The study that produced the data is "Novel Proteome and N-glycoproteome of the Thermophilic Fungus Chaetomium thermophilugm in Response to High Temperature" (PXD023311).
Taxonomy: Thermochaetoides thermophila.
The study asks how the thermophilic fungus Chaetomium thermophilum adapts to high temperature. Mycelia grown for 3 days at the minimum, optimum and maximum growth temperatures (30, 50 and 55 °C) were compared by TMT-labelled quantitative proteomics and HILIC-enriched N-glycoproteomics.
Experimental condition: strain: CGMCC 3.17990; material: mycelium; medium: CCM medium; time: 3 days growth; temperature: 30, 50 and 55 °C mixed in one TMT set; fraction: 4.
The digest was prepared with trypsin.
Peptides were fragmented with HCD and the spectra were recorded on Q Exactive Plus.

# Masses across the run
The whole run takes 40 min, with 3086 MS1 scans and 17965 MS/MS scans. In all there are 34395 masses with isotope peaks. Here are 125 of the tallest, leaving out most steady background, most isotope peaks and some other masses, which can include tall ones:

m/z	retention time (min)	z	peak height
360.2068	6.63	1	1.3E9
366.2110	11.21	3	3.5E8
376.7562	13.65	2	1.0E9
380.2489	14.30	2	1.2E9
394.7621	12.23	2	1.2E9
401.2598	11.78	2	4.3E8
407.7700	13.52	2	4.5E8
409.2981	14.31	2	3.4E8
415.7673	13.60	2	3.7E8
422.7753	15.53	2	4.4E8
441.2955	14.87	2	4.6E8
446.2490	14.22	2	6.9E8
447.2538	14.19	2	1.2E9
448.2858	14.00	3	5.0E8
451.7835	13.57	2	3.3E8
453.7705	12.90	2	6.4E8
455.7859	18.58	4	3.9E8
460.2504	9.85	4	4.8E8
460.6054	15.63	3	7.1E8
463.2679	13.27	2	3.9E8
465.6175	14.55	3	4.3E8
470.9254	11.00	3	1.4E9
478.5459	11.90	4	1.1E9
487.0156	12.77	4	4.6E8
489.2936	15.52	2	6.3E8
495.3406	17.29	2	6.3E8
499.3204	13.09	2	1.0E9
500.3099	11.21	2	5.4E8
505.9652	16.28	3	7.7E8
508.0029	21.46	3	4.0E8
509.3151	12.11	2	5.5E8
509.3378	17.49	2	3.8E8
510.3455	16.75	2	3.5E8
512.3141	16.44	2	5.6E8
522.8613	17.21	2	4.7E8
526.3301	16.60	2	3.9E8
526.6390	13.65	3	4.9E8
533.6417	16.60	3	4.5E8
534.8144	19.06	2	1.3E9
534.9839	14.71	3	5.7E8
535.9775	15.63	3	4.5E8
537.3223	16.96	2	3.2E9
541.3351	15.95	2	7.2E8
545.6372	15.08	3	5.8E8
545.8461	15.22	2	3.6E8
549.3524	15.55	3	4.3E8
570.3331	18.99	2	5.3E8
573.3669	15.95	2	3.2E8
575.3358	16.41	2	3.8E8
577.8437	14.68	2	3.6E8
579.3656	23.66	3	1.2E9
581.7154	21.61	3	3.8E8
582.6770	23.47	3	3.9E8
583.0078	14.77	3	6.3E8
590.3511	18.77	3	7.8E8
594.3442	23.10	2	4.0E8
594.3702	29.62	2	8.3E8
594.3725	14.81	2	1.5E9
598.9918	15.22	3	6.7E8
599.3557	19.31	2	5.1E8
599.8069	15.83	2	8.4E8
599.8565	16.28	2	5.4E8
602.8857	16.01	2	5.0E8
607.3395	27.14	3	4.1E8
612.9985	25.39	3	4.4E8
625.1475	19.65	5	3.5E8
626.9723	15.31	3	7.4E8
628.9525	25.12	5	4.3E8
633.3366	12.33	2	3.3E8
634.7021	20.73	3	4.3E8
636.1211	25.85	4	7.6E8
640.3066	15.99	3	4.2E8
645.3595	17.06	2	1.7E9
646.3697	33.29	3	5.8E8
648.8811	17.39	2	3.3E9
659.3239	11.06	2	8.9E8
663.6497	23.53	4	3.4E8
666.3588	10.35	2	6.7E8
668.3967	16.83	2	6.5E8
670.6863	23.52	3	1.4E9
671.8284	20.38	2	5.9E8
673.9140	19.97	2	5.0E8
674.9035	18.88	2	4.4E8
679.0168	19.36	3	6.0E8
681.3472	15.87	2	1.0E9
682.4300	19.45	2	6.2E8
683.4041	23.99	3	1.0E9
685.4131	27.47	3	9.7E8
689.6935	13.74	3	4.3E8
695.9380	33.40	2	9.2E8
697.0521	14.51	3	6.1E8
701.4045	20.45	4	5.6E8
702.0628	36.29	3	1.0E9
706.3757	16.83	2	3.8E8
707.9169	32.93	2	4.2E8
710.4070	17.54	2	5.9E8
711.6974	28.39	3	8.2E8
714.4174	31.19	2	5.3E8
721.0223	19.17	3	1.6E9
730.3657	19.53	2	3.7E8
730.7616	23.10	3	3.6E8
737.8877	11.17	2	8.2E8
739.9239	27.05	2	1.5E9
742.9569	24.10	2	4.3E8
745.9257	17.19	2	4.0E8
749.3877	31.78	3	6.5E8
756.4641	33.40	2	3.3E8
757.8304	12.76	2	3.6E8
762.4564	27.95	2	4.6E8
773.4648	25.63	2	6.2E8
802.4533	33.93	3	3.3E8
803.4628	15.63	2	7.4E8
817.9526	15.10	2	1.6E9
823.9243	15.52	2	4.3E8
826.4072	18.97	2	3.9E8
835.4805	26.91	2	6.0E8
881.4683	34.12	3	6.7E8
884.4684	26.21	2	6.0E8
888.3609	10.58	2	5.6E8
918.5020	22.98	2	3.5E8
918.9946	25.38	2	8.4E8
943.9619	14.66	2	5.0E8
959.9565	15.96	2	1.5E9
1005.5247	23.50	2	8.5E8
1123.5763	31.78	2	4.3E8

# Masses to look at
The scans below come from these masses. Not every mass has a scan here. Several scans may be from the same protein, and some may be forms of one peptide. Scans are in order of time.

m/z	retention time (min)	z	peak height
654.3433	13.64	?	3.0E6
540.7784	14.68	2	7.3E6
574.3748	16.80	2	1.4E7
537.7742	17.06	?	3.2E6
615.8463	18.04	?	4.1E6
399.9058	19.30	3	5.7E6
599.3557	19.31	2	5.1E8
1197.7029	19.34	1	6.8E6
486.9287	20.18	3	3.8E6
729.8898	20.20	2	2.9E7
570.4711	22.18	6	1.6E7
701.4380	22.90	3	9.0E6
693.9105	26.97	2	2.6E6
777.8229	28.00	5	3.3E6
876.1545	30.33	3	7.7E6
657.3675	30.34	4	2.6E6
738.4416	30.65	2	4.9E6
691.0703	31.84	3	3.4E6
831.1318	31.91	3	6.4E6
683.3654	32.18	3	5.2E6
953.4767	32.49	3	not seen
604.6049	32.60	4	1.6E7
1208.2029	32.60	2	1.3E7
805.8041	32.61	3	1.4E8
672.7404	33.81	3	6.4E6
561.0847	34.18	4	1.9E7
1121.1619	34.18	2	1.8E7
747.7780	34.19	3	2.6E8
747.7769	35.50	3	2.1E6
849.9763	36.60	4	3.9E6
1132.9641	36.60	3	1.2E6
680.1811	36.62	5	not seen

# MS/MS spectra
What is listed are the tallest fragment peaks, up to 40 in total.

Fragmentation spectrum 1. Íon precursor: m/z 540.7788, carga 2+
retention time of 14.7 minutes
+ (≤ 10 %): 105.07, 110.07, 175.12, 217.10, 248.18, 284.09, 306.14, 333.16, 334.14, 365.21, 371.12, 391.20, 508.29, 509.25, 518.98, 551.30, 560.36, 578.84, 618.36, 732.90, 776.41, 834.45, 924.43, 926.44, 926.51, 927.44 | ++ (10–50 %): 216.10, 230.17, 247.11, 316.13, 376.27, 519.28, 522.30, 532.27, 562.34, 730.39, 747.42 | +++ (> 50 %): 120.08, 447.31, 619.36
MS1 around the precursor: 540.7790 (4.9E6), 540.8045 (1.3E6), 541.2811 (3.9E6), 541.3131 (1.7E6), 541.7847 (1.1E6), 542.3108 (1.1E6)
Annotation: [(376.27, "y1 +K[TMT6plex]"), (447.31, "y2 +A"), (562.34, "y3 +D"), (619.36, "y4 +G"), (747.42, "y5 +Q"), (834.45, "y6 +S"), (247.11, "b2 +[Acetyl]-GF"), (334.14, "b3 +S"), (730.39, "y5-NH3"), (365.21, "y5-H2O²⁺"), (316.13, "b3-H2O"), (306.14, "a3"), (216.10, "internal SQ"), (120.08, "immonium F"), (230.17, "tag ion")]
Proposed peptides:
1. [Acetyl]-GFSQGDAK[TMT6plex]: 0.99
From: Cytochrome c (CTHT_0002850, G0RZG2, Chaetomium thermophilum)

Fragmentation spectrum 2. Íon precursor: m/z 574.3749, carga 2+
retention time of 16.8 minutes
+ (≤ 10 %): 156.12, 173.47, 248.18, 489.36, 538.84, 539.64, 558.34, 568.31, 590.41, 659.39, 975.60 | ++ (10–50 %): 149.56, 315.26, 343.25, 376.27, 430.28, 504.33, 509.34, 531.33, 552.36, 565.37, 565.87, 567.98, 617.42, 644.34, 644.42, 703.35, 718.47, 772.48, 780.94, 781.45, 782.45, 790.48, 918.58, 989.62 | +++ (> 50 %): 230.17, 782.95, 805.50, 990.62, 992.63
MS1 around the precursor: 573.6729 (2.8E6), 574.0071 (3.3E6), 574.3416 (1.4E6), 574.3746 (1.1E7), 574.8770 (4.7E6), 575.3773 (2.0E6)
Annotation: none made
Proposed peptides: no peptide assigned

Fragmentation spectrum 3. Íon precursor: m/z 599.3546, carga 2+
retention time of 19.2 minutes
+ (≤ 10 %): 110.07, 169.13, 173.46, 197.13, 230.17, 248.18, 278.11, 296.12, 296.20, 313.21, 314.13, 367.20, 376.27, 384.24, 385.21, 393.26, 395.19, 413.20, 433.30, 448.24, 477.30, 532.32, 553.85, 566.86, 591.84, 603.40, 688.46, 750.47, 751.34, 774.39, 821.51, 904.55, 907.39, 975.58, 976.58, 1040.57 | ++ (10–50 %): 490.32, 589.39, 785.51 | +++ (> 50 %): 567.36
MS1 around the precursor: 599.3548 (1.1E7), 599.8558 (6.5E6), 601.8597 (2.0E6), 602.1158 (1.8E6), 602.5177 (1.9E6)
Annotation: [(376.27, "y1 +K[TMT6plex]"), (603.40, "y4 +GGL"), (750.47, "y5 +F"), (821.51, "y6 +A"), (448.24, "b2 +[TMT6plex]-M[Oxidation]A"), (384.24, "b2-CH4SO"), (567.36, "p-CH4SO²⁺"), (230.17, "tag ion")]
Proposed peptides:
1. [TMT6plex]-M[Oxidation]AFGGLK[TMT6plex]: 0.90
From: Cytochrome c (CTHT_0002850, G0RZG2, Chaetomium thermophilum)

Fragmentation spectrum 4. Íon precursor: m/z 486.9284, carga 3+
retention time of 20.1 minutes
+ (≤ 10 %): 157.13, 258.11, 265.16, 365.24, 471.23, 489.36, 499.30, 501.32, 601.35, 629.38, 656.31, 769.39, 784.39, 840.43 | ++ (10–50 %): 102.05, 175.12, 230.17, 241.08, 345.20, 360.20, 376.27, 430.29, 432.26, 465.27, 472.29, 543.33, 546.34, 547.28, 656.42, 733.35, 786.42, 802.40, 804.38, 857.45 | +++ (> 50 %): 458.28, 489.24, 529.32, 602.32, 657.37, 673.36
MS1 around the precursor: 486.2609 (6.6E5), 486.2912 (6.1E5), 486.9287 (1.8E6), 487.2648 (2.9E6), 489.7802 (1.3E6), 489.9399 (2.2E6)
Annotation: [(175.12, "y1 +R"), (360.20, "y3 +NA"), (489.24, "y4 +E"), (602.32, "y5 +I"), (673.36, "y6 +A"), (802.40, "y7 +E"), (345.20, "b1 +[TMT6plex]-D"), (458.28, "b2 +L"), (529.32, "b3 +A"), (657.37, "b4 +Q"), (786.42, "b5 +E"), (857.45, "b6 +A"), (471.23, "y4-H2O"), (784.39, "y7-H2O"), (769.39, "b5-NH3"), (840.43, "b6-NH3"), (430.29, "a2"), (501.32, "a3"), (629.38, "a4"), (258.11, "internal QE"), (102.05, "immonium E"), (230.17, "tag ion")]
Proposed peptides:
1. [TMT6plex]-DLAQEAIENAR: 0.99
From: Protein-serine/threonine kinase (CTHT_0013820, G0S1J5, Chaetomium thermophilum)

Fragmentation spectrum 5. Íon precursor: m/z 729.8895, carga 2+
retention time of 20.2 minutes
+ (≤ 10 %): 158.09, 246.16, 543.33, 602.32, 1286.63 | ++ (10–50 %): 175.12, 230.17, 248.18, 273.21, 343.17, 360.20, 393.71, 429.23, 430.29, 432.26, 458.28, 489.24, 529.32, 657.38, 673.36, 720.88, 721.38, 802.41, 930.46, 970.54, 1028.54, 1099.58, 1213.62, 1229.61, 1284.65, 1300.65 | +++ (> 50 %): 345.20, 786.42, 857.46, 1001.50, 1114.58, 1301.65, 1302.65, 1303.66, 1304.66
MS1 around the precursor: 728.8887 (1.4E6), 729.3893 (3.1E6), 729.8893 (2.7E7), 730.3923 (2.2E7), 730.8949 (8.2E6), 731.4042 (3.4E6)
Same neutral mass as scan 4, at another charge and at about the same time. The peaks in common include scan 4's b5, b6, y1, y3, y4, y5, y6 and y7.
Annotation: [(175.12, "y1 +R"), (246.16, "y2 +A"), (360.20, "y3 +N"), (489.24, "y4 +E"), (602.32, "y5 +I"), (673.36, "y6 +A"), (802.41, "y7 +E"), (930.46, "y8 +Q"), (1001.50, "y9 +A"), (1114.58, "y10 +L"), (345.20, "b1 +[TMT6plex]-D"), (458.28, "b2 +L"), (529.32, "b3 +A"), (657.38, "b4 +Q"), (786.42, "b5 +E"), (857.46, "b6 +A"), (970.54, "b7 +I"), (1099.58, "b8 +E"), (1213.62, "b9 +N"), (1284.65, "b10 +A"), (158.09, "y1-NH3"), (343.17, "y3-NH3"), (430.29, "a2"), (720.88, "p-H2O²⁺"), (721.38, "p-NH3²⁺"), (230.17, "tag ion")]
Proposed peptides:
1. [TMT6plex]-DLAQEAIENAR: 0.99
From: Protein-serine/threonine kinase (CTHT_0013820, G0S1J5, Chaetomium thermophilum)

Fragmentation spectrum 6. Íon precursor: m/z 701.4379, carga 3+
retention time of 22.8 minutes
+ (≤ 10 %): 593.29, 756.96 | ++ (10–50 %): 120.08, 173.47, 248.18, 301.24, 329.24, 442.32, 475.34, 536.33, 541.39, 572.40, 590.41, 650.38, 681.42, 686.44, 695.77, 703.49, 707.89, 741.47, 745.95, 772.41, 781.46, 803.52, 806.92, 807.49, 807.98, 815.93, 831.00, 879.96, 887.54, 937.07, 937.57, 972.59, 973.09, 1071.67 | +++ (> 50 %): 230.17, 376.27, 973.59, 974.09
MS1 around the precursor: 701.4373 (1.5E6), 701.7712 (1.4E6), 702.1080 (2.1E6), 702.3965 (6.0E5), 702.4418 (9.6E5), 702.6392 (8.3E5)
Annotation: [(376.27, "y1 +K[TMT6plex]"), (590.41, "y3 +TI"), (703.49, "y4 +I"), (681.42, "y8²⁺"), (745.95, "y9²⁺ +E"), (781.46, "y10²⁺ +A"), (831.00, "y11²⁺ +V"), (887.54, "y12²⁺ +I"), (329.24, "b1 +[TMT6plex]-V"), (442.32, "b2 +I"), (541.39, "b3 +V"), (741.47, "b5 +AE"), (756.96, "b10²⁺"), (572.40, "y3-H2O"), (301.24, "a1"), (230.17, "tag ion")]
Proposed peptides:
1. [TMT6plex]-VIVAEGK[TMT6plex]EDITIK[TMT6plex]: 0.99
From: Protein-serine/threonine kinase (CTHT_0013820, G0S1J5, Chaetomium thermophilum)

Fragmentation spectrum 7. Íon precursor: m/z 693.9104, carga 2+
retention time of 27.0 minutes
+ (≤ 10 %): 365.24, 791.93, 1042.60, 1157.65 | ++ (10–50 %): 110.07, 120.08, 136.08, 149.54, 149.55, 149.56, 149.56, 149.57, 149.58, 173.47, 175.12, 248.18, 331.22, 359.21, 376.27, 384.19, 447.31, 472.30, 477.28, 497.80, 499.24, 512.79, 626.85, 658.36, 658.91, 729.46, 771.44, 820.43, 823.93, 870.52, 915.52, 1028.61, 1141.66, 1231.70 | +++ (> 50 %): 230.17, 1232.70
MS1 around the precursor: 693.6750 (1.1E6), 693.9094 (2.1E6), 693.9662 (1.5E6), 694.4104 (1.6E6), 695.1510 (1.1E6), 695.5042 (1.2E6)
Annotation: [(175.12, "y1 +R"), (729.46, "y7"), (915.52, "y9 +GE"), (1028.61, "y10 +I"), (359.21, "b1 +[TMT6plex]-E"), (472.30, "b2 +I"), (658.36, "b4 +GE"), (771.44, "b5 +I"), (870.52, "b6 +V"), (1042.60, "b8 +TA"), (1141.66, "b9 +V"), (331.22, "a1"), (230.17, "tag ion")]
Proposed peptides:
1. [TMT6plex]-EIGEIVTAVAR: 0.99
From: histidine kinase (CTHT_0053860, G0SBK1, Chaetomium thermophilum)

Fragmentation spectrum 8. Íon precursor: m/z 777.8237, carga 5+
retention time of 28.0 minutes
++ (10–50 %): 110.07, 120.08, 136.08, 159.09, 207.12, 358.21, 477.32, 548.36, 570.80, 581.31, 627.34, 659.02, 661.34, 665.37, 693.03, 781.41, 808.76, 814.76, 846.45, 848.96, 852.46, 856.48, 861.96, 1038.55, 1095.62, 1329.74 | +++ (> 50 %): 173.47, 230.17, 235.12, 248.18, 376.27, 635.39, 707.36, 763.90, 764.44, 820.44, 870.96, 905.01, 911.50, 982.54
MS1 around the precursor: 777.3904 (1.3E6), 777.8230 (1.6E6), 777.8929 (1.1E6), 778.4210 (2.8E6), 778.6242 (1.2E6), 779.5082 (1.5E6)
Annotation: none made
Proposed peptides: no reliable match

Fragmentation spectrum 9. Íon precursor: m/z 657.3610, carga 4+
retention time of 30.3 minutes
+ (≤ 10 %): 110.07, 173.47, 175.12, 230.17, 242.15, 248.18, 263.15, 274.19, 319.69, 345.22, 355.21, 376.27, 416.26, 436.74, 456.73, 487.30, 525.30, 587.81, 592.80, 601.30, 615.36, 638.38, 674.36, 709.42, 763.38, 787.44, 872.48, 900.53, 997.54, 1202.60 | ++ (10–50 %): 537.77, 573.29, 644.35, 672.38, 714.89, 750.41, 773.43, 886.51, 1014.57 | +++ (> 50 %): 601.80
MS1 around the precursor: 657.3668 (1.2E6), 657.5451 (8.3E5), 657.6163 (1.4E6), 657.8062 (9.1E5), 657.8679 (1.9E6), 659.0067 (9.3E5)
Annotation: [(175.12, "y1 +R"), (274.19, "y2 +V"), (345.22, "y3 +A"), (416.26, "y4 +A"), (487.30, "y5 +A"), (615.36, "y6 +Q"), (672.38, "y7 +G"), (773.43, "y8 +T"), (886.51, "y9 +I"), (1014.57, "y10 +Q"), (525.30, "b3 +[TMT6plex]-ASH"), (263.15, "b3²⁺"), (638.38, "b4 +L"), (319.69, "b4²⁺"), (709.42, "b5 +A"), (355.21, "b5²⁺"), (872.48, "b6 +Y"), (436.74, "b6²⁺"), (537.77, "b8²⁺ +SD"), (573.29, "b9²⁺ +A"), (1202.60, "b10 +G"), (601.80, "b10²⁺"), (714.89, "b12²⁺ +LL"), (750.41, "b13²⁺ +A"), (997.54, "y10-NH3"), (592.80, "b10-H2O²⁺"), (242.15, "internal IQ"), (110.07, "immonium H"), (230.17, "tag ion")]
Proposed peptides:
1. [TMT6plex]-ASHLAYSDAGLLAIQITGQAAAVR: 0.90
From: Cytochrome b-c1 complex subunit 2, mitochondrial (CTHT_0007240, G0RYM7, Chaetomium thermophilum)

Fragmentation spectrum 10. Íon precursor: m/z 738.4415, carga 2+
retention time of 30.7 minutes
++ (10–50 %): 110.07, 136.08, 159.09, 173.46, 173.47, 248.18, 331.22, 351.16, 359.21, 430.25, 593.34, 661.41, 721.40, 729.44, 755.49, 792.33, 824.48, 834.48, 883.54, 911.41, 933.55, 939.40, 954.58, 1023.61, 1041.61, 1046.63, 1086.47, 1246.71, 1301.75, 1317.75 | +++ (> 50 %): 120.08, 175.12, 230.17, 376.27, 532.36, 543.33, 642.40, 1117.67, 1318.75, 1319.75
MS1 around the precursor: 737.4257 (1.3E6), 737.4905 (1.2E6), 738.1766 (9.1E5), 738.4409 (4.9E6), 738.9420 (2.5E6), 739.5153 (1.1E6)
Annotation: [(175.12, "y1 +R"), (593.34, "y5"), (721.40, "y6 +Q"), (834.48, "y7 +L"), (933.55, "y8 +V"), (1046.63, "y9 +L"), (1117.67, "y10 +A"), (359.21, "b1 +[TMT6plex]-E"), (430.25, "b2 +A"), (543.33, "b3 +L"), (642.40, "b4 +V"), (755.49, "b5 +L"), (883.54, "b6 +Q"), (954.58, "b7 +A"), (1041.61, "b8 +S"), (1023.61, "b8-H2O"), (331.22, "a1"), (729.44, "p-H2O²⁺"), (120.08, "immonium F"), (230.17, "tag ion")]
Proposed peptides:
1. [TMT6plex]-EALVLQASFLR: 0.99
From: Cytochrome b-c1 complex subunit 2, mitochondrial (CTHT_0007240, G0RYM7, Chaetomium thermophilum)

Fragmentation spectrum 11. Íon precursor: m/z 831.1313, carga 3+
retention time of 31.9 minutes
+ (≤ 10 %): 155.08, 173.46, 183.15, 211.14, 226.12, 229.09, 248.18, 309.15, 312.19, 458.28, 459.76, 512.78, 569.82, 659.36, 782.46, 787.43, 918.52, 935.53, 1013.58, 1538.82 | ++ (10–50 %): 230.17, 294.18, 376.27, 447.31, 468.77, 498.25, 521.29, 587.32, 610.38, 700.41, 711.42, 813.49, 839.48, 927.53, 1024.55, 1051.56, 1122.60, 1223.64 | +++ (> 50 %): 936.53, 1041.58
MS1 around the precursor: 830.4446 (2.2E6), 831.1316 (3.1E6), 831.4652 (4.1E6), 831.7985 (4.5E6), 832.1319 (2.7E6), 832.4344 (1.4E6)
Annotation: none made
Proposed peptides: no peptide assigned

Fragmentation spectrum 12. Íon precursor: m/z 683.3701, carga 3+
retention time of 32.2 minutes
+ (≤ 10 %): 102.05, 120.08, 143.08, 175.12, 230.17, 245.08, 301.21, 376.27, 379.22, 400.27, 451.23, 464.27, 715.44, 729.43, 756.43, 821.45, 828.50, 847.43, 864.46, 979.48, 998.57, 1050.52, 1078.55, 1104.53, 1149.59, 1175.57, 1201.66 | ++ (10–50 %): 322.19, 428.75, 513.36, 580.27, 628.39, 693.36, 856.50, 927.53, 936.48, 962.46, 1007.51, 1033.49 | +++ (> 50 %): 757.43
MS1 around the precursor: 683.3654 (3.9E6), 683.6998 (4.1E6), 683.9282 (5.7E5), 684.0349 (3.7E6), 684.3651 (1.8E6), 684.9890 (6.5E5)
Annotation: none made
Proposed peptides: unknown

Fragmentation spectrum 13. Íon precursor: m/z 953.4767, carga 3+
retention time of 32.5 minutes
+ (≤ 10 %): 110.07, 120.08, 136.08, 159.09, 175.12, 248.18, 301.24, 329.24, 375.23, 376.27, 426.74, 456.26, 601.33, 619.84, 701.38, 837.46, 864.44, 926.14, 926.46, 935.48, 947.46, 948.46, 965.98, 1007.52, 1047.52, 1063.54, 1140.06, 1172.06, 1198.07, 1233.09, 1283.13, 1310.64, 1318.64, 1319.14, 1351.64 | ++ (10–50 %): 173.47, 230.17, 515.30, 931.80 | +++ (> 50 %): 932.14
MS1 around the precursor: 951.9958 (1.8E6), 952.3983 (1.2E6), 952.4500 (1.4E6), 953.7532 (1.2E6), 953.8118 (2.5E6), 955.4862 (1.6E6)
Annotation: [(175.12, "y1 +R"), (375.23, "y3 +LS"), (601.33, "y5 +PE"), (1172.06, "y19²⁺"), (329.24, "b1 +[TMT6plex]-V"), (515.30, "b3 +AD"), (701.38, "b4 +W"), (864.44, "b5 +Y"), (935.48, "b6 +A"), (1063.54, "b7 +Q"), (837.46, "y7-NH3"), (1140.06, "y19-CH4SO²⁺"), (1233.09, "b19-H2O²⁺"), (301.24, "a1"), (931.80, "p-CH4SO³⁺"), (947.46, "p-NH3³⁺"), (120.08, "immonium F"), (136.08, "immonium Y"), (159.09, "immonium W"), (230.17, "tag ion"), (932.14, "p-CH4SO³⁺ iso1")]
Proposed peptides:
1. [TMT6plex]-VADWYAQSFEELTSM[Oxidation]PRPELSR selected as M+1: 0.90
From: Protein-serine/threonine kinase (CTHT_0013820, G0S1J5, Chaetomium thermophilum)

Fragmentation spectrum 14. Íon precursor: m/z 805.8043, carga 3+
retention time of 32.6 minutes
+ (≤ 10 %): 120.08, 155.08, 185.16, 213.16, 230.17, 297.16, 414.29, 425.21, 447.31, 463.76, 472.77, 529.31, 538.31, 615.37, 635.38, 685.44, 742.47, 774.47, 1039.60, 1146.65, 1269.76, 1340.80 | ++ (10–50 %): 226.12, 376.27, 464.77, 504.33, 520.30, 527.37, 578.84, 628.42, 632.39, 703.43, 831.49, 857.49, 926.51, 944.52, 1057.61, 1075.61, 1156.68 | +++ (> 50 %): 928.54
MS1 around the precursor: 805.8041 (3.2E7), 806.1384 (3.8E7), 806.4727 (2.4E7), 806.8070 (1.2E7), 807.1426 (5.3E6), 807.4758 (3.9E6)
Annotation: [(376.27, "y1 +K[TMT6plex]"), (447.31, "y2 +A"), (504.33, "y3 +G"), (632.39, "y4 +Q"), (703.43, "y5 +A"), (774.47, "y6 +A"), (831.49, "y7 +G"), (928.54, "y8 +P"), (464.77, "y8²⁺"), (1075.61, "y9 +F"), (538.31, "y9²⁺"), (1146.65, "y10 +A"), (414.29, "b2 +[TMT6plex]-IA"), (527.37, "b3 +L"), (628.42, "b4 +T"), (685.44, "b5 +G"), (742.47, "b6 +G"), (857.49, "b7 +N[Deamidated]"), (944.52, "b8 +S"), (1057.61, "b9 +L"), (1156.68, "b10 +V"), (1269.76, "b11 +I"), (1340.80, "b12 +A"), (615.37, "y4-NH3"), (926.51, "b8-H2O"), (1039.60, "b9-H2O"), (155.08, "internal PG"), (185.16, "internal LV-CO"), (213.16, "internal LV"), (226.12, "internal PGA"), (297.16, "internal PGAA"), (425.21, "internal PGAAQ"), (120.08, "immonium F"), (230.17, "tag ion")]
Proposed peptides:
1. [TMT6plex]-IALTGGN[Deamidated]SLVIAFPGAAQGAK[TMT6plex]: 0.99
From: Cytochrome b-c1 complex subunit 2, mitochondrial (CTHT_0007240, G0RYM7, Chaetomium thermophilum)

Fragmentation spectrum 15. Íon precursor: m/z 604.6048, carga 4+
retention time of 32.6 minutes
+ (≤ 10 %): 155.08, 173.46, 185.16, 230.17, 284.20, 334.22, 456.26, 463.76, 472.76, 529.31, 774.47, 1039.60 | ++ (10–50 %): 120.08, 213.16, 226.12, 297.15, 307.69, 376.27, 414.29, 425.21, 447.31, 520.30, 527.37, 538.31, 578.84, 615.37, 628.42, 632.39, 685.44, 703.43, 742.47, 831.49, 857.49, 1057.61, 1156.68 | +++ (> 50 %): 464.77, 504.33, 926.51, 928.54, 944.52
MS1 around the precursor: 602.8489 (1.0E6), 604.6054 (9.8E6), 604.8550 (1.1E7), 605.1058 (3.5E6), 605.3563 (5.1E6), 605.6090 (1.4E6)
Same neutral mass as scan 14, in a different charge state and at about the same time. Shared peaks include that scan's y3, y4, y5, y6, y7, y8, y8²⁺ and y9²⁺.
Annotation: [(376.27, "y1 +K[TMT6plex]"), (447.31, "y2 +A"), (504.33, "y3 +G"), (632.39, "y4 +Q"), (703.43, "y5 +A"), (774.47, "y6 +A"), (831.49, "y7 +G"), (928.54, "y8 +P"), (464.77, "y8²⁺"), (538.31, "y9²⁺ +F"), (414.29, "b2 +[TMT6plex]-IA"), (527.37, "b3 +L"), (628.42, "b4 +T"), (685.44, "b5 +G"), (742.47, "b6 +G"), (857.49, "b7 +N[Deamidated]"), (944.52, "b8 +S"), (1057.61, "b9 +L"), (1156.68, "b10 +V"), (615.37, "y4-NH3"), (456.26, "y8-NH3²⁺"), (926.51, "b8-H2O"), (1039.60, "b9-H2O"), (155.08, "internal PG"), (185.16, "internal LV-CO"), (213.16, "internal LV"), (226.12, "internal PGA"), (284.20, "internal VIA"), (297.15, "internal PGAA"), (425.21, "internal PGAAQ"), (120.08, "immonium F"), (230.17, "tag ion")]
Proposed peptides:
1. [TMT6plex]-IALTGGN[Deamidated]SLVIAFPGAAQGAK[TMT6plex]: 0.99
From: Cytochrome b-c1 complex subunit 2, mitochondrial (CTHT_0007240, G0RYM7, Chaetomium thermophilum)

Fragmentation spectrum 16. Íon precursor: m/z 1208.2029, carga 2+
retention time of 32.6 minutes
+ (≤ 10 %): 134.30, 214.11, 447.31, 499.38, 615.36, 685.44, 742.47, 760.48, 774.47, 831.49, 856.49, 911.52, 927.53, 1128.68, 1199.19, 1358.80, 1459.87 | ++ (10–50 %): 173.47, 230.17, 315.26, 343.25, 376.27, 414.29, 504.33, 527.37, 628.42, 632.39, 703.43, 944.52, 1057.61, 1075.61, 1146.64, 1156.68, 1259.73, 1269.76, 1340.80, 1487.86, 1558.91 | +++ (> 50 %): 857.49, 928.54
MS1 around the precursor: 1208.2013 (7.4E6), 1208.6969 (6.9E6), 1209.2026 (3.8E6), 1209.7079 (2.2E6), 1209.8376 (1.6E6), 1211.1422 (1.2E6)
The same neutral mass as scan 14, in a different charge state and at about the same time. Recurring here: that scan's y3, y4, y5, y6, y7, y8, y9 and y10.
Annotation: [(376.27, "y1 +K[TMT6plex]"), (447.31, "y2 +A"), (504.33, "y3 +G"), (632.39, "y4 +Q"), (703.43, "y5 +A"), (774.47, "y6 +A"), (831.49, "y7 +G"), (928.54, "y8 +P"), (1075.61, "y9 +F"), (1146.64, "y10 +A"), (1259.73, "y11 +I"), (1358.80, "y12 +V"), (1558.91, "y14 +SL"), (343.25, "b1 +[TMT6plex]-I"), (414.29, "b2 +A"), (527.37, "b3 +L"), (628.42, "b4 +T"), (685.44, "b5 +G"), (742.47, "b6 +G"), (857.49, "b7 +N[Deamidated]"), (944.52, "b8 +S"), (1057.61, "b9 +L"), (1156.68, "b10 +V"), (1269.76, "b11 +I"), (1340.80, "b12 +A"), (1487.86, "b13 +F"), (615.36, "y4-NH3"), (911.52, "y8-NH3"), (315.26, "a1"), (499.38, "a3"), (1128.68, "a10"), (1459.87, "a13"), (1199.19, "p-H2O²⁺"), (230.17, "tag ion")]
Proposed peptides:
1. [TMT6plex]-IALTGGN[Deamidated]SLVIAFPGAAQGAK[TMT6plex]: 0.99
From: Cytochrome b-c1 complex subunit 2, mitochondrial (CTHT_0007240, G0RYM7, Chaetomium thermophilum)

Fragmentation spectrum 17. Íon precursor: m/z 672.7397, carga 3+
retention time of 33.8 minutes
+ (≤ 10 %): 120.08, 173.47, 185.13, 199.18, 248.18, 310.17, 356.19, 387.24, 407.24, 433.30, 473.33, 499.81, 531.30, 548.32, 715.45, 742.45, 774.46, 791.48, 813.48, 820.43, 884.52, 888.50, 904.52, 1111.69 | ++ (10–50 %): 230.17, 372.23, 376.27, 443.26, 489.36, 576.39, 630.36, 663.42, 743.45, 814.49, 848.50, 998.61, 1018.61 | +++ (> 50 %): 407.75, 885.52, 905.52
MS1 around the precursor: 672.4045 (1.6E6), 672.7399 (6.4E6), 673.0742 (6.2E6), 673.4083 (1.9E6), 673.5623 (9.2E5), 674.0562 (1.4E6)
Annotation: [(376.27, "y1 +K[TMT6plex]"), (489.36, "y2 +I"), (576.39, "y3 +S"), (663.42, "y4 +S"), (791.48, "y5 +Q"), (848.50, "y6 +G"), (905.52, "y7 +G"), (1018.61, "y8 +L"), (531.30, "b3 +[TMT6plex]-ETA"), (630.36, "b4 +V"), (743.45, "b5 +L"), (814.49, "b6 +A"), (885.52, "b7 +A"), (998.61, "b8 +L"), (1111.69, "b9 +L"), (774.46, "y5-NH3"), (387.24, "y5-H2O²⁺"), (888.50, "y7-NH3"), (185.13, "internal LA"), (356.19, "internal LGGQ"), (230.17, "tag ion")]
Proposed peptides:
1. [TMT6plex]-ETAVLAALLGGQSSIK[TMT6plex]: 0.99
From: Cytochrome b-c1 complex subunit 2, mitochondrial (CTHT_0007240, G0RYM7, Chaetomium thermophilum)

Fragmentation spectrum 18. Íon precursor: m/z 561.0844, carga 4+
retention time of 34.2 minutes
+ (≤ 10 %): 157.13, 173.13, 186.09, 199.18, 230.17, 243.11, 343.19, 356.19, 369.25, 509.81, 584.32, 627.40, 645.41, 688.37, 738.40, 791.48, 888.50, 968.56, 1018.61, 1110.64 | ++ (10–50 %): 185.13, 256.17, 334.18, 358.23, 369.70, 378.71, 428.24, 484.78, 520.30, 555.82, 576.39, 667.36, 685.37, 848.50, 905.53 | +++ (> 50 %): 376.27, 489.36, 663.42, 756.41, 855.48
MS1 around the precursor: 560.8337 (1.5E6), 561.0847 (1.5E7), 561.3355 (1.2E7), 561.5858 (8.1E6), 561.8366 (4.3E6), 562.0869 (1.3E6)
Relative to scan 17, the neutral mass is about 225.11 Da heavier. Recurring here: scan 17's y1, y2, y3, y4, y5, y6, y7 and y8. Shifted by that mass: scan 17's b3 to 756.41 (b5 here), b4 to 855.48 (b6 here), b5 to 968.56 (b7 here), b7 to 1110.64 (b9 here).
Annotation: [(376.27, "y1 +K[TMT6plex]"), (489.36, "y2 +I"), (576.39, "y3 +S"), (663.42, "y4 +S"), (791.48, "y5 +Q"), (848.50, "y6 +G"), (905.53, "y7 +G"), (1018.61, "y8 +L"), (509.81, "y8²⁺"), (358.23, "b1 +[TMT6plex]-Q"), (584.32, "b3 +PE"), (685.37, "b4 +T"), (756.41, "b5 +A"), (855.48, "b6 +V"), (968.56, "b7 +L"), (1110.64, "b9 +AA"), (645.41, "y4-H2O"), (888.50, "y7-NH3"), (667.36, "b4-H2O"), (738.40, "b5-H2O"), (157.13, "internal LA-CO"), (185.13, "internal LA"), (186.09, "internal GQ"), (243.11, "internal GGQ"), (256.17, "internal LAA"), (356.19, "internal LGGQ"), (369.25, "internal LAAL"), (230.17, "tag ion")]
Proposed peptides:
1. [TMT6plex]-QPETAVLAALLGGQSSIK[TMT6plex]: 0.99
From: Cytochrome b-c1 complex subunit 2, mitochondrial (CTHT_0007240, G0RYM7, Chaetomium thermophilum)

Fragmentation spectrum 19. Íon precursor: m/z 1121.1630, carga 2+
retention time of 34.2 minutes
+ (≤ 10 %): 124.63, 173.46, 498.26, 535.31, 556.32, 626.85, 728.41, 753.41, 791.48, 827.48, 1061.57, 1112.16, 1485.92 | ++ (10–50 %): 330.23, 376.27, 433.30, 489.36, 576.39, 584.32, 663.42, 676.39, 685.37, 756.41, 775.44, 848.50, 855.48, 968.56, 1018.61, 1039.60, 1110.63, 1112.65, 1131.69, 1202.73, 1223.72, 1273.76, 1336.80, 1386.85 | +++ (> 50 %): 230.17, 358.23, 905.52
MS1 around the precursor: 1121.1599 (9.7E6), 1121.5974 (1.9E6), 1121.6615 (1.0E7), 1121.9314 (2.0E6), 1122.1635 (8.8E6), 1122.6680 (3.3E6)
Same neutral mass as scan 18, at another charge and at about the same time. Shared peaks include that scan's y1, y2, y3, y4, y5, y6, y7 and y8.
Annotation: [(376.27, "y1 +K[TMT6plex]"), (489.36, "y2 +I"), (576.39, "y3 +S"), (663.42, "y4 +S"), (791.48, "y5 +Q"), (848.50, "y6 +G"), (905.52, "y7 +G"), (1018.61, "y8 +L"), (1131.69, "y9 +L"), (1202.73, "y10 +A"), (1273.76, "y11 +A"), (1386.85, "y12 +L"), (1485.92, "y13 +V"), (358.23, "b1 +[TMT6plex]-Q"), (584.32, "b3 +PE"), (685.37, "b4 +T"), (756.41, "b5 +A"), (855.48, "b6 +V"), (968.56, "b7 +L"), (1039.60, "b8 +A"), (1110.63, "b9 +A"), (1223.72, "b10 +L"), (1336.80, "b11 +L"), (330.23, "a1"), (556.32, "a3"), (728.41, "a5"), (827.48, "a6"), (1112.16, "p-H2O²⁺"), (1112.65, "p-NH3²⁺"), (498.26, "internal PETAV"), (230.17, "tag ion")]
Proposed peptides:
1. [TMT6plex]-QPETAVLAALLGGQSSIK[TMT6plex]: 0.99
From: Cytochrome b-c1 complex subunit 2, mitochondrial (CTHT_0007240, G0RYM7, Chaetomium thermophilum)

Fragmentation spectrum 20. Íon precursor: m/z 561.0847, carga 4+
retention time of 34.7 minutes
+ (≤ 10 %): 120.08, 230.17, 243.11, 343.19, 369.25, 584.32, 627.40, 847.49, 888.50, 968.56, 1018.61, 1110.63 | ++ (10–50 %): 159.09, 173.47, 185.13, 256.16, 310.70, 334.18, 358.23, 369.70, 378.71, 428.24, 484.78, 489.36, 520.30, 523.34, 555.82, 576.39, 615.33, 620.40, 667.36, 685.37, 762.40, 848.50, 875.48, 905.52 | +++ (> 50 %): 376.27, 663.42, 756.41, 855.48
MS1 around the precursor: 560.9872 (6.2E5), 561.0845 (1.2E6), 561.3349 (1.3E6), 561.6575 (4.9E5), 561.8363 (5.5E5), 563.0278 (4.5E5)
Same precursor as scan 18. Recurring here: that scan's b9, y1, y2, y3, y4, y6, y7 and y8.
Annotation: [(376.27, "y1 +K[TMT6plex]"), (489.36, "y2 +I"), (576.39, "y3 +S"), (663.42, "y4 +S"), (848.50, "y6 +GQ"), (905.52, "y7 +G"), (1018.61, "y8 +L"), (358.23, "b1 +[TMT6plex]-Q"), (584.32, "b3 +PE"), (685.37, "b4 +T"), (756.41, "b5 +A"), (855.48, "b6 +V"), (968.56, "b7 +L"), (1110.63, "b9 +AA"), (888.50, "y7-NH3"), (667.36, "b4-H2O"), (185.13, "internal LA"), (243.11, "internal GGQ"), (256.16, "internal LAA"), (369.25, "internal LAAL"), (230.17, "tag ion")]
Proposed peptides:
1. [TMT6plex]-QPETAVLAALLGGQSSIK[TMT6plex]: 0.99
From: Cytochrome b-c1 complex subunit 2, mitochondrial (CTHT_0007240, G0RYM7, Chaetomium thermophilum)

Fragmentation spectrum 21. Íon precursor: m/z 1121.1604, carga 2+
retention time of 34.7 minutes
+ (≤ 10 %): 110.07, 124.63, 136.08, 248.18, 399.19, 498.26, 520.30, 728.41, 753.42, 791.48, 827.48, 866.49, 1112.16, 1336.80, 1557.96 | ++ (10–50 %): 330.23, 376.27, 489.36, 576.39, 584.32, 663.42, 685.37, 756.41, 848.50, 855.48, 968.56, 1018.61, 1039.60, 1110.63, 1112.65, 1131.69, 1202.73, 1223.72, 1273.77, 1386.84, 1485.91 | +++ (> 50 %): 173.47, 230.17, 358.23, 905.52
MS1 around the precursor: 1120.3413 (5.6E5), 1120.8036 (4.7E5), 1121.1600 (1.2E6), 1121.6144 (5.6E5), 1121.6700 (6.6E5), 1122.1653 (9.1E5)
The same neutral mass as scan 18, in a different charge state. The peaks in common include that scan's y1, y2, y3, y4, y5, y6, y7 and y8.
Annotation: [(376.27, "y1 +K[TMT6plex]"), (489.36, "y2 +I"), (576.39, "y3 +S"), (663.42, "y4 +S"), (791.48, "y5 +Q"), (848.50, "y6 +G"), (905.52, "y7 +G"), (1018.61, "y8 +L"), (1131.69, "y9 +L"), (1202.73, "y10 +A"), (1273.77, "y11 +A"), (1386.84, "y12 +L"), (1485.91, "y13 +V"), (358.23, "b1 +[TMT6plex]-Q"), (584.32, "b3 +PE"), (685.37, "b4 +T"), (756.41, "b5 +A"), (855.48, "b6 +V"), (968.56, "b7 +L"), (1039.60, "b8 +A"), (1110.63, "b9 +A"), (1223.72, "b10 +L"), (1336.80, "b11 +L"), (330.23, "a1"), (728.41, "a5"), (827.48, "a6"), (1112.16, "p-H2O²⁺"), (1112.65, "p-NH3²⁺"), (399.19, "internal PETA"), (498.26, "internal PETAV"), (230.17, "tag ion")]
Proposed peptides:
1. [TMT6plex]-QPETAVLAALLGGQSSIK[TMT6plex]: 0.99
From: Cytochrome b-c1 complex subunit 2, mitochondrial (CTHT_0007240, G0RYM7, Chaetomium thermophilum)

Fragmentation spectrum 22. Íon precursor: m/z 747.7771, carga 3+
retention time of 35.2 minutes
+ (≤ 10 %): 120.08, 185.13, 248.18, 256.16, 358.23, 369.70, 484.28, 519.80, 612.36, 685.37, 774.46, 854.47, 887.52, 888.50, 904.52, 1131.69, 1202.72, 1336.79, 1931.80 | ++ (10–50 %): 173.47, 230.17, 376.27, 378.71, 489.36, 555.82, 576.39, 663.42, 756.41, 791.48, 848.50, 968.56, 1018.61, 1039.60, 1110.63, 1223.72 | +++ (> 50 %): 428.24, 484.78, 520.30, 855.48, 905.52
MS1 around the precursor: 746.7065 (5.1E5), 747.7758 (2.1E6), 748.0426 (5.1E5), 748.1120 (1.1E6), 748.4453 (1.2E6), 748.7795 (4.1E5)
Same neutral mass as scan 20, at another charge and at about the same time. Recurring here: scan 20's b9, y1, y2, y3, y4, y6, y7 and y8.
Annotation: [(376.27, "y1 +K[TMT6plex]"), (489.36, "y2 +I"), (576.39, "y3 +S"), (663.42, "y4 +S"), (791.48, "y5 +Q"), (848.50, "y6 +G"), (905.52, "y7 +G"), (1018.61, "y8 +L"), (1131.69, "y9 +L"), (1202.72, "y10 +A"), (358.23, "b1 +[TMT6plex]-Q"), (685.37, "b4 +PET"), (756.41, "b5 +A"), (855.48, "b6 +V"), (968.56, "b7 +L"), (1039.60, "b8 +A"), (1110.63, "b9 +A"), (1223.72, "b10 +L"), (1336.79, "b11 +L"), (774.46, "y5-NH3"), (887.52, "y7-H2O"), (888.50, "y7-NH3"), (185.13, "internal LA"), (256.16, "internal LAA"), (230.17, "tag ion")]
Proposed peptides:
1. [TMT6plex]-QPETAVLAALLGGQSSIK[TMT6plex]: 0.99
From: Cytochrome b-c1 complex subunit 2, mitochondrial (CTHT_0007240, G0RYM7, Chaetomium thermophilum)

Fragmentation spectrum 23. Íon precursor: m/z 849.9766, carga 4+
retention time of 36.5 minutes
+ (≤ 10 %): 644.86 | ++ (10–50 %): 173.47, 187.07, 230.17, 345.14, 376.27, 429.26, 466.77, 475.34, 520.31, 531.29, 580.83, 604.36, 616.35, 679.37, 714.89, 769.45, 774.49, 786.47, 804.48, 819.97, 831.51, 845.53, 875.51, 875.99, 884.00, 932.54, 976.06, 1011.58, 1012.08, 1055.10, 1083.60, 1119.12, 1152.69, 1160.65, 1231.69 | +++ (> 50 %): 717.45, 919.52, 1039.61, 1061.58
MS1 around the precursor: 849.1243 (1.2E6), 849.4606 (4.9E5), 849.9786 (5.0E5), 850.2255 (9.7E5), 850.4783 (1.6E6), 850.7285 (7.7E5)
Annotation: [(376.27, "y1 +K[TMT6plex]"), (475.34, "y2 +V"), (774.49, "y5 +GEL"), (845.53, "y6 +A"), (1039.61, "y7 +H[Carbamidomethyl]"), (520.31, "y7²⁺"), (1152.69, "y8 +I"), (769.45, "y12²⁺"), (819.97, "y13²⁺ +T"), (884.00, "y14²⁺ +Q"), (919.52, "y15²⁺ +A"), (976.06, "y16²⁺ +L"), (1011.58, "y17²⁺ +A"), (1055.10, "y18²⁺ +S"), (1083.60, "y19²⁺ +G"), (1119.12, "y20²⁺ +A"), (604.36, "b3 +[TMT6plex]-FNL"), (717.45, "b4 +L"), (804.48, "b5 +S"), (932.54, "b7 +AG"), (1061.58, "b8 +E"), (1160.65, "b9 +V"), (1231.69, "b10 +A"), (786.47, "b5-H2O"), (187.07, "internal GE"), (345.14, "internal SAGE"), (230.17, "tag ion"), (1012.08, "y17²⁺ iso1")]
Proposed peptides:
1. [TMT6plex]-FNLLSAGEVAGSALAQTGSQLIH[Carbamidomethyl]AGELVK[TMT6plex]: 0.75
2. another sequence or form: 0.25
From: Cytochrome b-c1 complex subunit 2, mitochondrial (CTHT_0007240, G0RYM7, Chaetomium thermophilum), if the peptide is right

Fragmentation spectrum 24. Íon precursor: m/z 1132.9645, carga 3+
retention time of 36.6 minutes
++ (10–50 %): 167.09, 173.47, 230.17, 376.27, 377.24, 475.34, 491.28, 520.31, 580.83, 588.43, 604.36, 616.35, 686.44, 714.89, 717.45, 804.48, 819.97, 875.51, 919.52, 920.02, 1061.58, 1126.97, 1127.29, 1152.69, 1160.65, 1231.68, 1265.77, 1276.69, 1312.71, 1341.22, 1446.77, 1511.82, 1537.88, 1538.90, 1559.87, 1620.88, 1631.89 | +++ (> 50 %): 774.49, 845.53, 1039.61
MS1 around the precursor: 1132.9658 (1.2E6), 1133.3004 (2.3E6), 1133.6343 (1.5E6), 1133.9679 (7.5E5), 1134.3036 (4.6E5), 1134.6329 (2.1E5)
Annotation: [(376.27, "y1 +K[TMT6plex]"), (475.34, "y2 +V"), (588.43, "y3 +L"), (774.49, "y5 +GE"), (845.53, "y6 +A"), (1039.61, "y7 +H[Carbamidomethyl]"), (520.31, "y7²⁺"), (1152.69, "y8 +I"), (1265.77, "y9 +L"), (1537.88, "y12 +GSQ"), (819.97, "y13²⁺ +T"), (919.52, "y15²⁺ +AQ"), (377.24, "b1 +[TMT6plex]-F"), (491.28, "b2 +N"), (604.36, "b3 +L"), (717.45, "b4 +L"), (804.48, "b5 +S"), (875.51, "b6 +A"), (1061.58, "b8 +GE"), (1160.65, "b9 +V"), (1231.68, "b10 +A"), (1446.77, "b13 +GSA"), (1559.87, "b14 +L"), (1276.69, "b23²⁺"), (1126.97, "p-H2O³⁺"), (1127.29, "p-NH3³⁺"), (230.17, "tag ion"), (920.02, "y15²⁺ iso1"), (1538.90, "y12 iso1")]
Proposed peptides:
1. [TMT6plex]-FNLLSAGEVAGSALAQTGSQLIH[Carbamidomethyl]AGELVK[TMT6plex]: 0.90
From: Cytochrome b-c1 complex subunit 2, mitochondrial (CTHT_0007240, G0RYM7, Chaetomium thermophilum)

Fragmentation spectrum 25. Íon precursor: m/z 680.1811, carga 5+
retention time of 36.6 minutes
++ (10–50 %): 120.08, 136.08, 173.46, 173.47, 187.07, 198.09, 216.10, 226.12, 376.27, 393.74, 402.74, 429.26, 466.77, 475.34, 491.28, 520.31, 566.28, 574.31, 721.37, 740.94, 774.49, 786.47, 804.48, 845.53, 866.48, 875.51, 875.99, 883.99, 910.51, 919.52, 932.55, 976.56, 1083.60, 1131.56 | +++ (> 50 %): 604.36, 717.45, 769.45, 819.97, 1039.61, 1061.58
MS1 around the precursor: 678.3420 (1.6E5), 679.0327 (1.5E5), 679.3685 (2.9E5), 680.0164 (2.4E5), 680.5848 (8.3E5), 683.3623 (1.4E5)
Same neutral mass as scan 24, at another charge and at about the same time. Recurring here: that scan's y1, y2, y5, y6, y7, y7²⁺, y13²⁺ and y15²⁺.
Annotation: [(376.27, "y1 +K[TMT6plex]"), (475.34, "y2 +V"), (774.49, "y5 +GEL"), (845.53, "y6 +A"), (1039.61, "y7 +H[Carbamidomethyl]"), (520.31, "y7²⁺"), (740.94, "y11²⁺"), (769.45, "y12²⁺ +G"), (819.97, "y13²⁺ +T"), (883.99, "y14²⁺ +Q"), (919.52, "y15²⁺ +A"), (1083.60, "y19²⁺"), (491.28, "b2 +[TMT6plex]-FN"), (604.36, "b3 +L"), (717.45, "b4 +L"), (804.48, "b5 +S"), (875.51, "b6 +A"), (1061.58, "b8 +GE"), (910.51, "y15-H2O²⁺"), (786.47, "b5-H2O"), (187.07, "internal GE"), (198.09, "internal SQ-H2O"), (216.10, "internal SQ"), (120.08, "immonium F")]
Proposed peptides:
1. [TMT6plex]-FNLLSAGEVAGSALAQTGSQLIH[Carbamidomethyl]AGELVK[TMT6plex]: 0.90
From: Cytochrome b-c1 complex subunit 2, mitochondrial (CTHT_0007240, G0RYM7, Chaetomium thermophilum)

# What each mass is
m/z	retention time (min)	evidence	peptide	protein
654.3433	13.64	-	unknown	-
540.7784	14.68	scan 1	[Acetyl]-GFSQGDAK[TMT6plex]	Cytochrome c (G0RZG2)
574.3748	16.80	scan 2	unknown	-
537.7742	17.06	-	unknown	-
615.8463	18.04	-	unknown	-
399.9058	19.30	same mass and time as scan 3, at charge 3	[TMT6plex]-M[Oxidation]AFGGLK[TMT6plex]	Cytochrome c (G0RZG2)
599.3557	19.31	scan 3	[TMT6plex]-M[Oxidation]AFGGLK[TMT6plex]	Cytochrome c (G0RZG2)
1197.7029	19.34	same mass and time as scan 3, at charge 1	[TMT6plex]-M[Oxidation]AFGGLK[TMT6plex]	Cytochrome c (G0RZG2)
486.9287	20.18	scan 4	[TMT6plex]-DLAQEAIENAR	Protein-serine/threonine kinase (G0S1J5)
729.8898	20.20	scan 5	[TMT6plex]-DLAQEAIENAR	Protein-serine/threonine kinase (G0S1J5)
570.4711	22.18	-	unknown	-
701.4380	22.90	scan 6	[TMT6plex]-VIVAEGK[TMT6plex]EDITIK[TMT6plex]	Protein-serine/threonine kinase (G0S1J5)
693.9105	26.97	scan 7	[TMT6plex]-EIGEIVTAVAR	histidine kinase (G0SBK1)
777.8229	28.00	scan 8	unknown	-
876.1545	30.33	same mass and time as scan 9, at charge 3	[TMT6plex]-ASHLAYSDAGLLAIQITGQAAAVR	Cytochrome b-c1 complex subunit 2, mitochondrial (G0RYM7)
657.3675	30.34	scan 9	[TMT6plex]-ASHLAYSDAGLLAIQITGQAAAVR	Cytochrome b-c1 complex subunit 2, mitochondrial (G0RYM7)
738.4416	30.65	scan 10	[TMT6plex]-EALVLQASFLR	Cytochrome b-c1 complex subunit 2, mitochondrial (G0RYM7)
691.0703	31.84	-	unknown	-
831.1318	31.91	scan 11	unknown	-
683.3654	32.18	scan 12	unknown	-
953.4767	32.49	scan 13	[TMT6plex]-VADWYAQSFEELTSM[Oxidation]PRPELSR selected as M+1	Protein-serine/threonine kinase (G0S1J5)
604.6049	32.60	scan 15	[TMT6plex]-IALTGGN[Deamidated]SLVIAFPGAAQGAK[TMT6plex]	Cytochrome b-c1 complex subunit 2, mitochondrial (G0RYM7)
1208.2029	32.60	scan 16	[TMT6plex]-IALTGGN[Deamidated]SLVIAFPGAAQGAK[TMT6plex]	Cytochrome b-c1 complex subunit 2, mitochondrial (G0RYM7)
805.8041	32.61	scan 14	[TMT6plex]-IALTGGN[Deamidated]SLVIAFPGAAQGAK[TMT6plex]	Cytochrome b-c1 complex subunit 2, mitochondrial (G0RYM7)
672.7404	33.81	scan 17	[TMT6plex]-ETAVLAALLGGQSSIK[TMT6plex]	Cytochrome b-c1 complex subunit 2, mitochondrial (G0RYM7)
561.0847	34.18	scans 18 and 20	[TMT6plex]-QPETAVLAALLGGQSSIK[TMT6plex]	Cytochrome b-c1 complex subunit 2, mitochondrial (G0RYM7)
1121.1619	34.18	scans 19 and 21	[TMT6plex]-QPETAVLAALLGGQSSIK[TMT6plex]	Cytochrome b-c1 complex subunit 2, mitochondrial (G0RYM7)
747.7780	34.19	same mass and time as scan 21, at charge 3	[TMT6plex]-QPETAVLAALLGGQSSIK[TMT6plex]	Cytochrome b-c1 complex subunit 2, mitochondrial (G0RYM7)
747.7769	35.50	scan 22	[TMT6plex]-QPETAVLAALLGGQSSIK[TMT6plex]	Cytochrome b-c1 complex subunit 2, mitochondrial (G0RYM7)
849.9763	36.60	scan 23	[TMT6plex]-FNLLSAGEVAGSALAQTGSQLIH[Carbamidomethyl]AGELVK[TMT6plex] (uncertain)	Cytochrome b-c1 complex subunit 2, mitochondrial (G0RYM7), if the peptide is right
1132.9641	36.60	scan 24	[TMT6plex]-FNLLSAGEVAGSALAQTGSQLIH[Carbamidomethyl]AGELVK[TMT6plex]	Cytochrome b-c1 complex subunit 2, mitochondrial (G0RYM7)
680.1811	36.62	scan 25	[TMT6plex]-FNLLSAGEVAGSALAQTGSQLIH[Carbamidomethyl]AGELVK[TMT6plex]	Cytochrome b-c1 complex subunit 2, mitochondrial (G0RYM7)

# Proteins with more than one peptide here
- Scans 1 and 3: 2 peptides of Cytochrome c (CTHT_0002850, G0RZG2, Chaetomium thermophilum). These scans cover residues 2-9 and 85-91 of its 108 residues.
- Scans 4, 5, 6 and 13: 3 peptides of Protein-serine/threonine kinase (CTHT_0013820, G0S1J5, Chaetomium thermophilum). These scans cover residues 112-133, 288-298 and 361-373 of its 464 residues.
- Scans 9, 10, 14, 15, 16, 17, 18, 19, 20, 21, 22, 24 and 25: 6 peptides of Cytochrome b-c1 complex subunit 2, mitochondrial (CTHT_0007240, G0RYM7, Chaetomium thermophilum). These scans cover residues 116-126, 263-301, 323-346 and 378-406 of its 553 residues. Scan 23 may belong here too.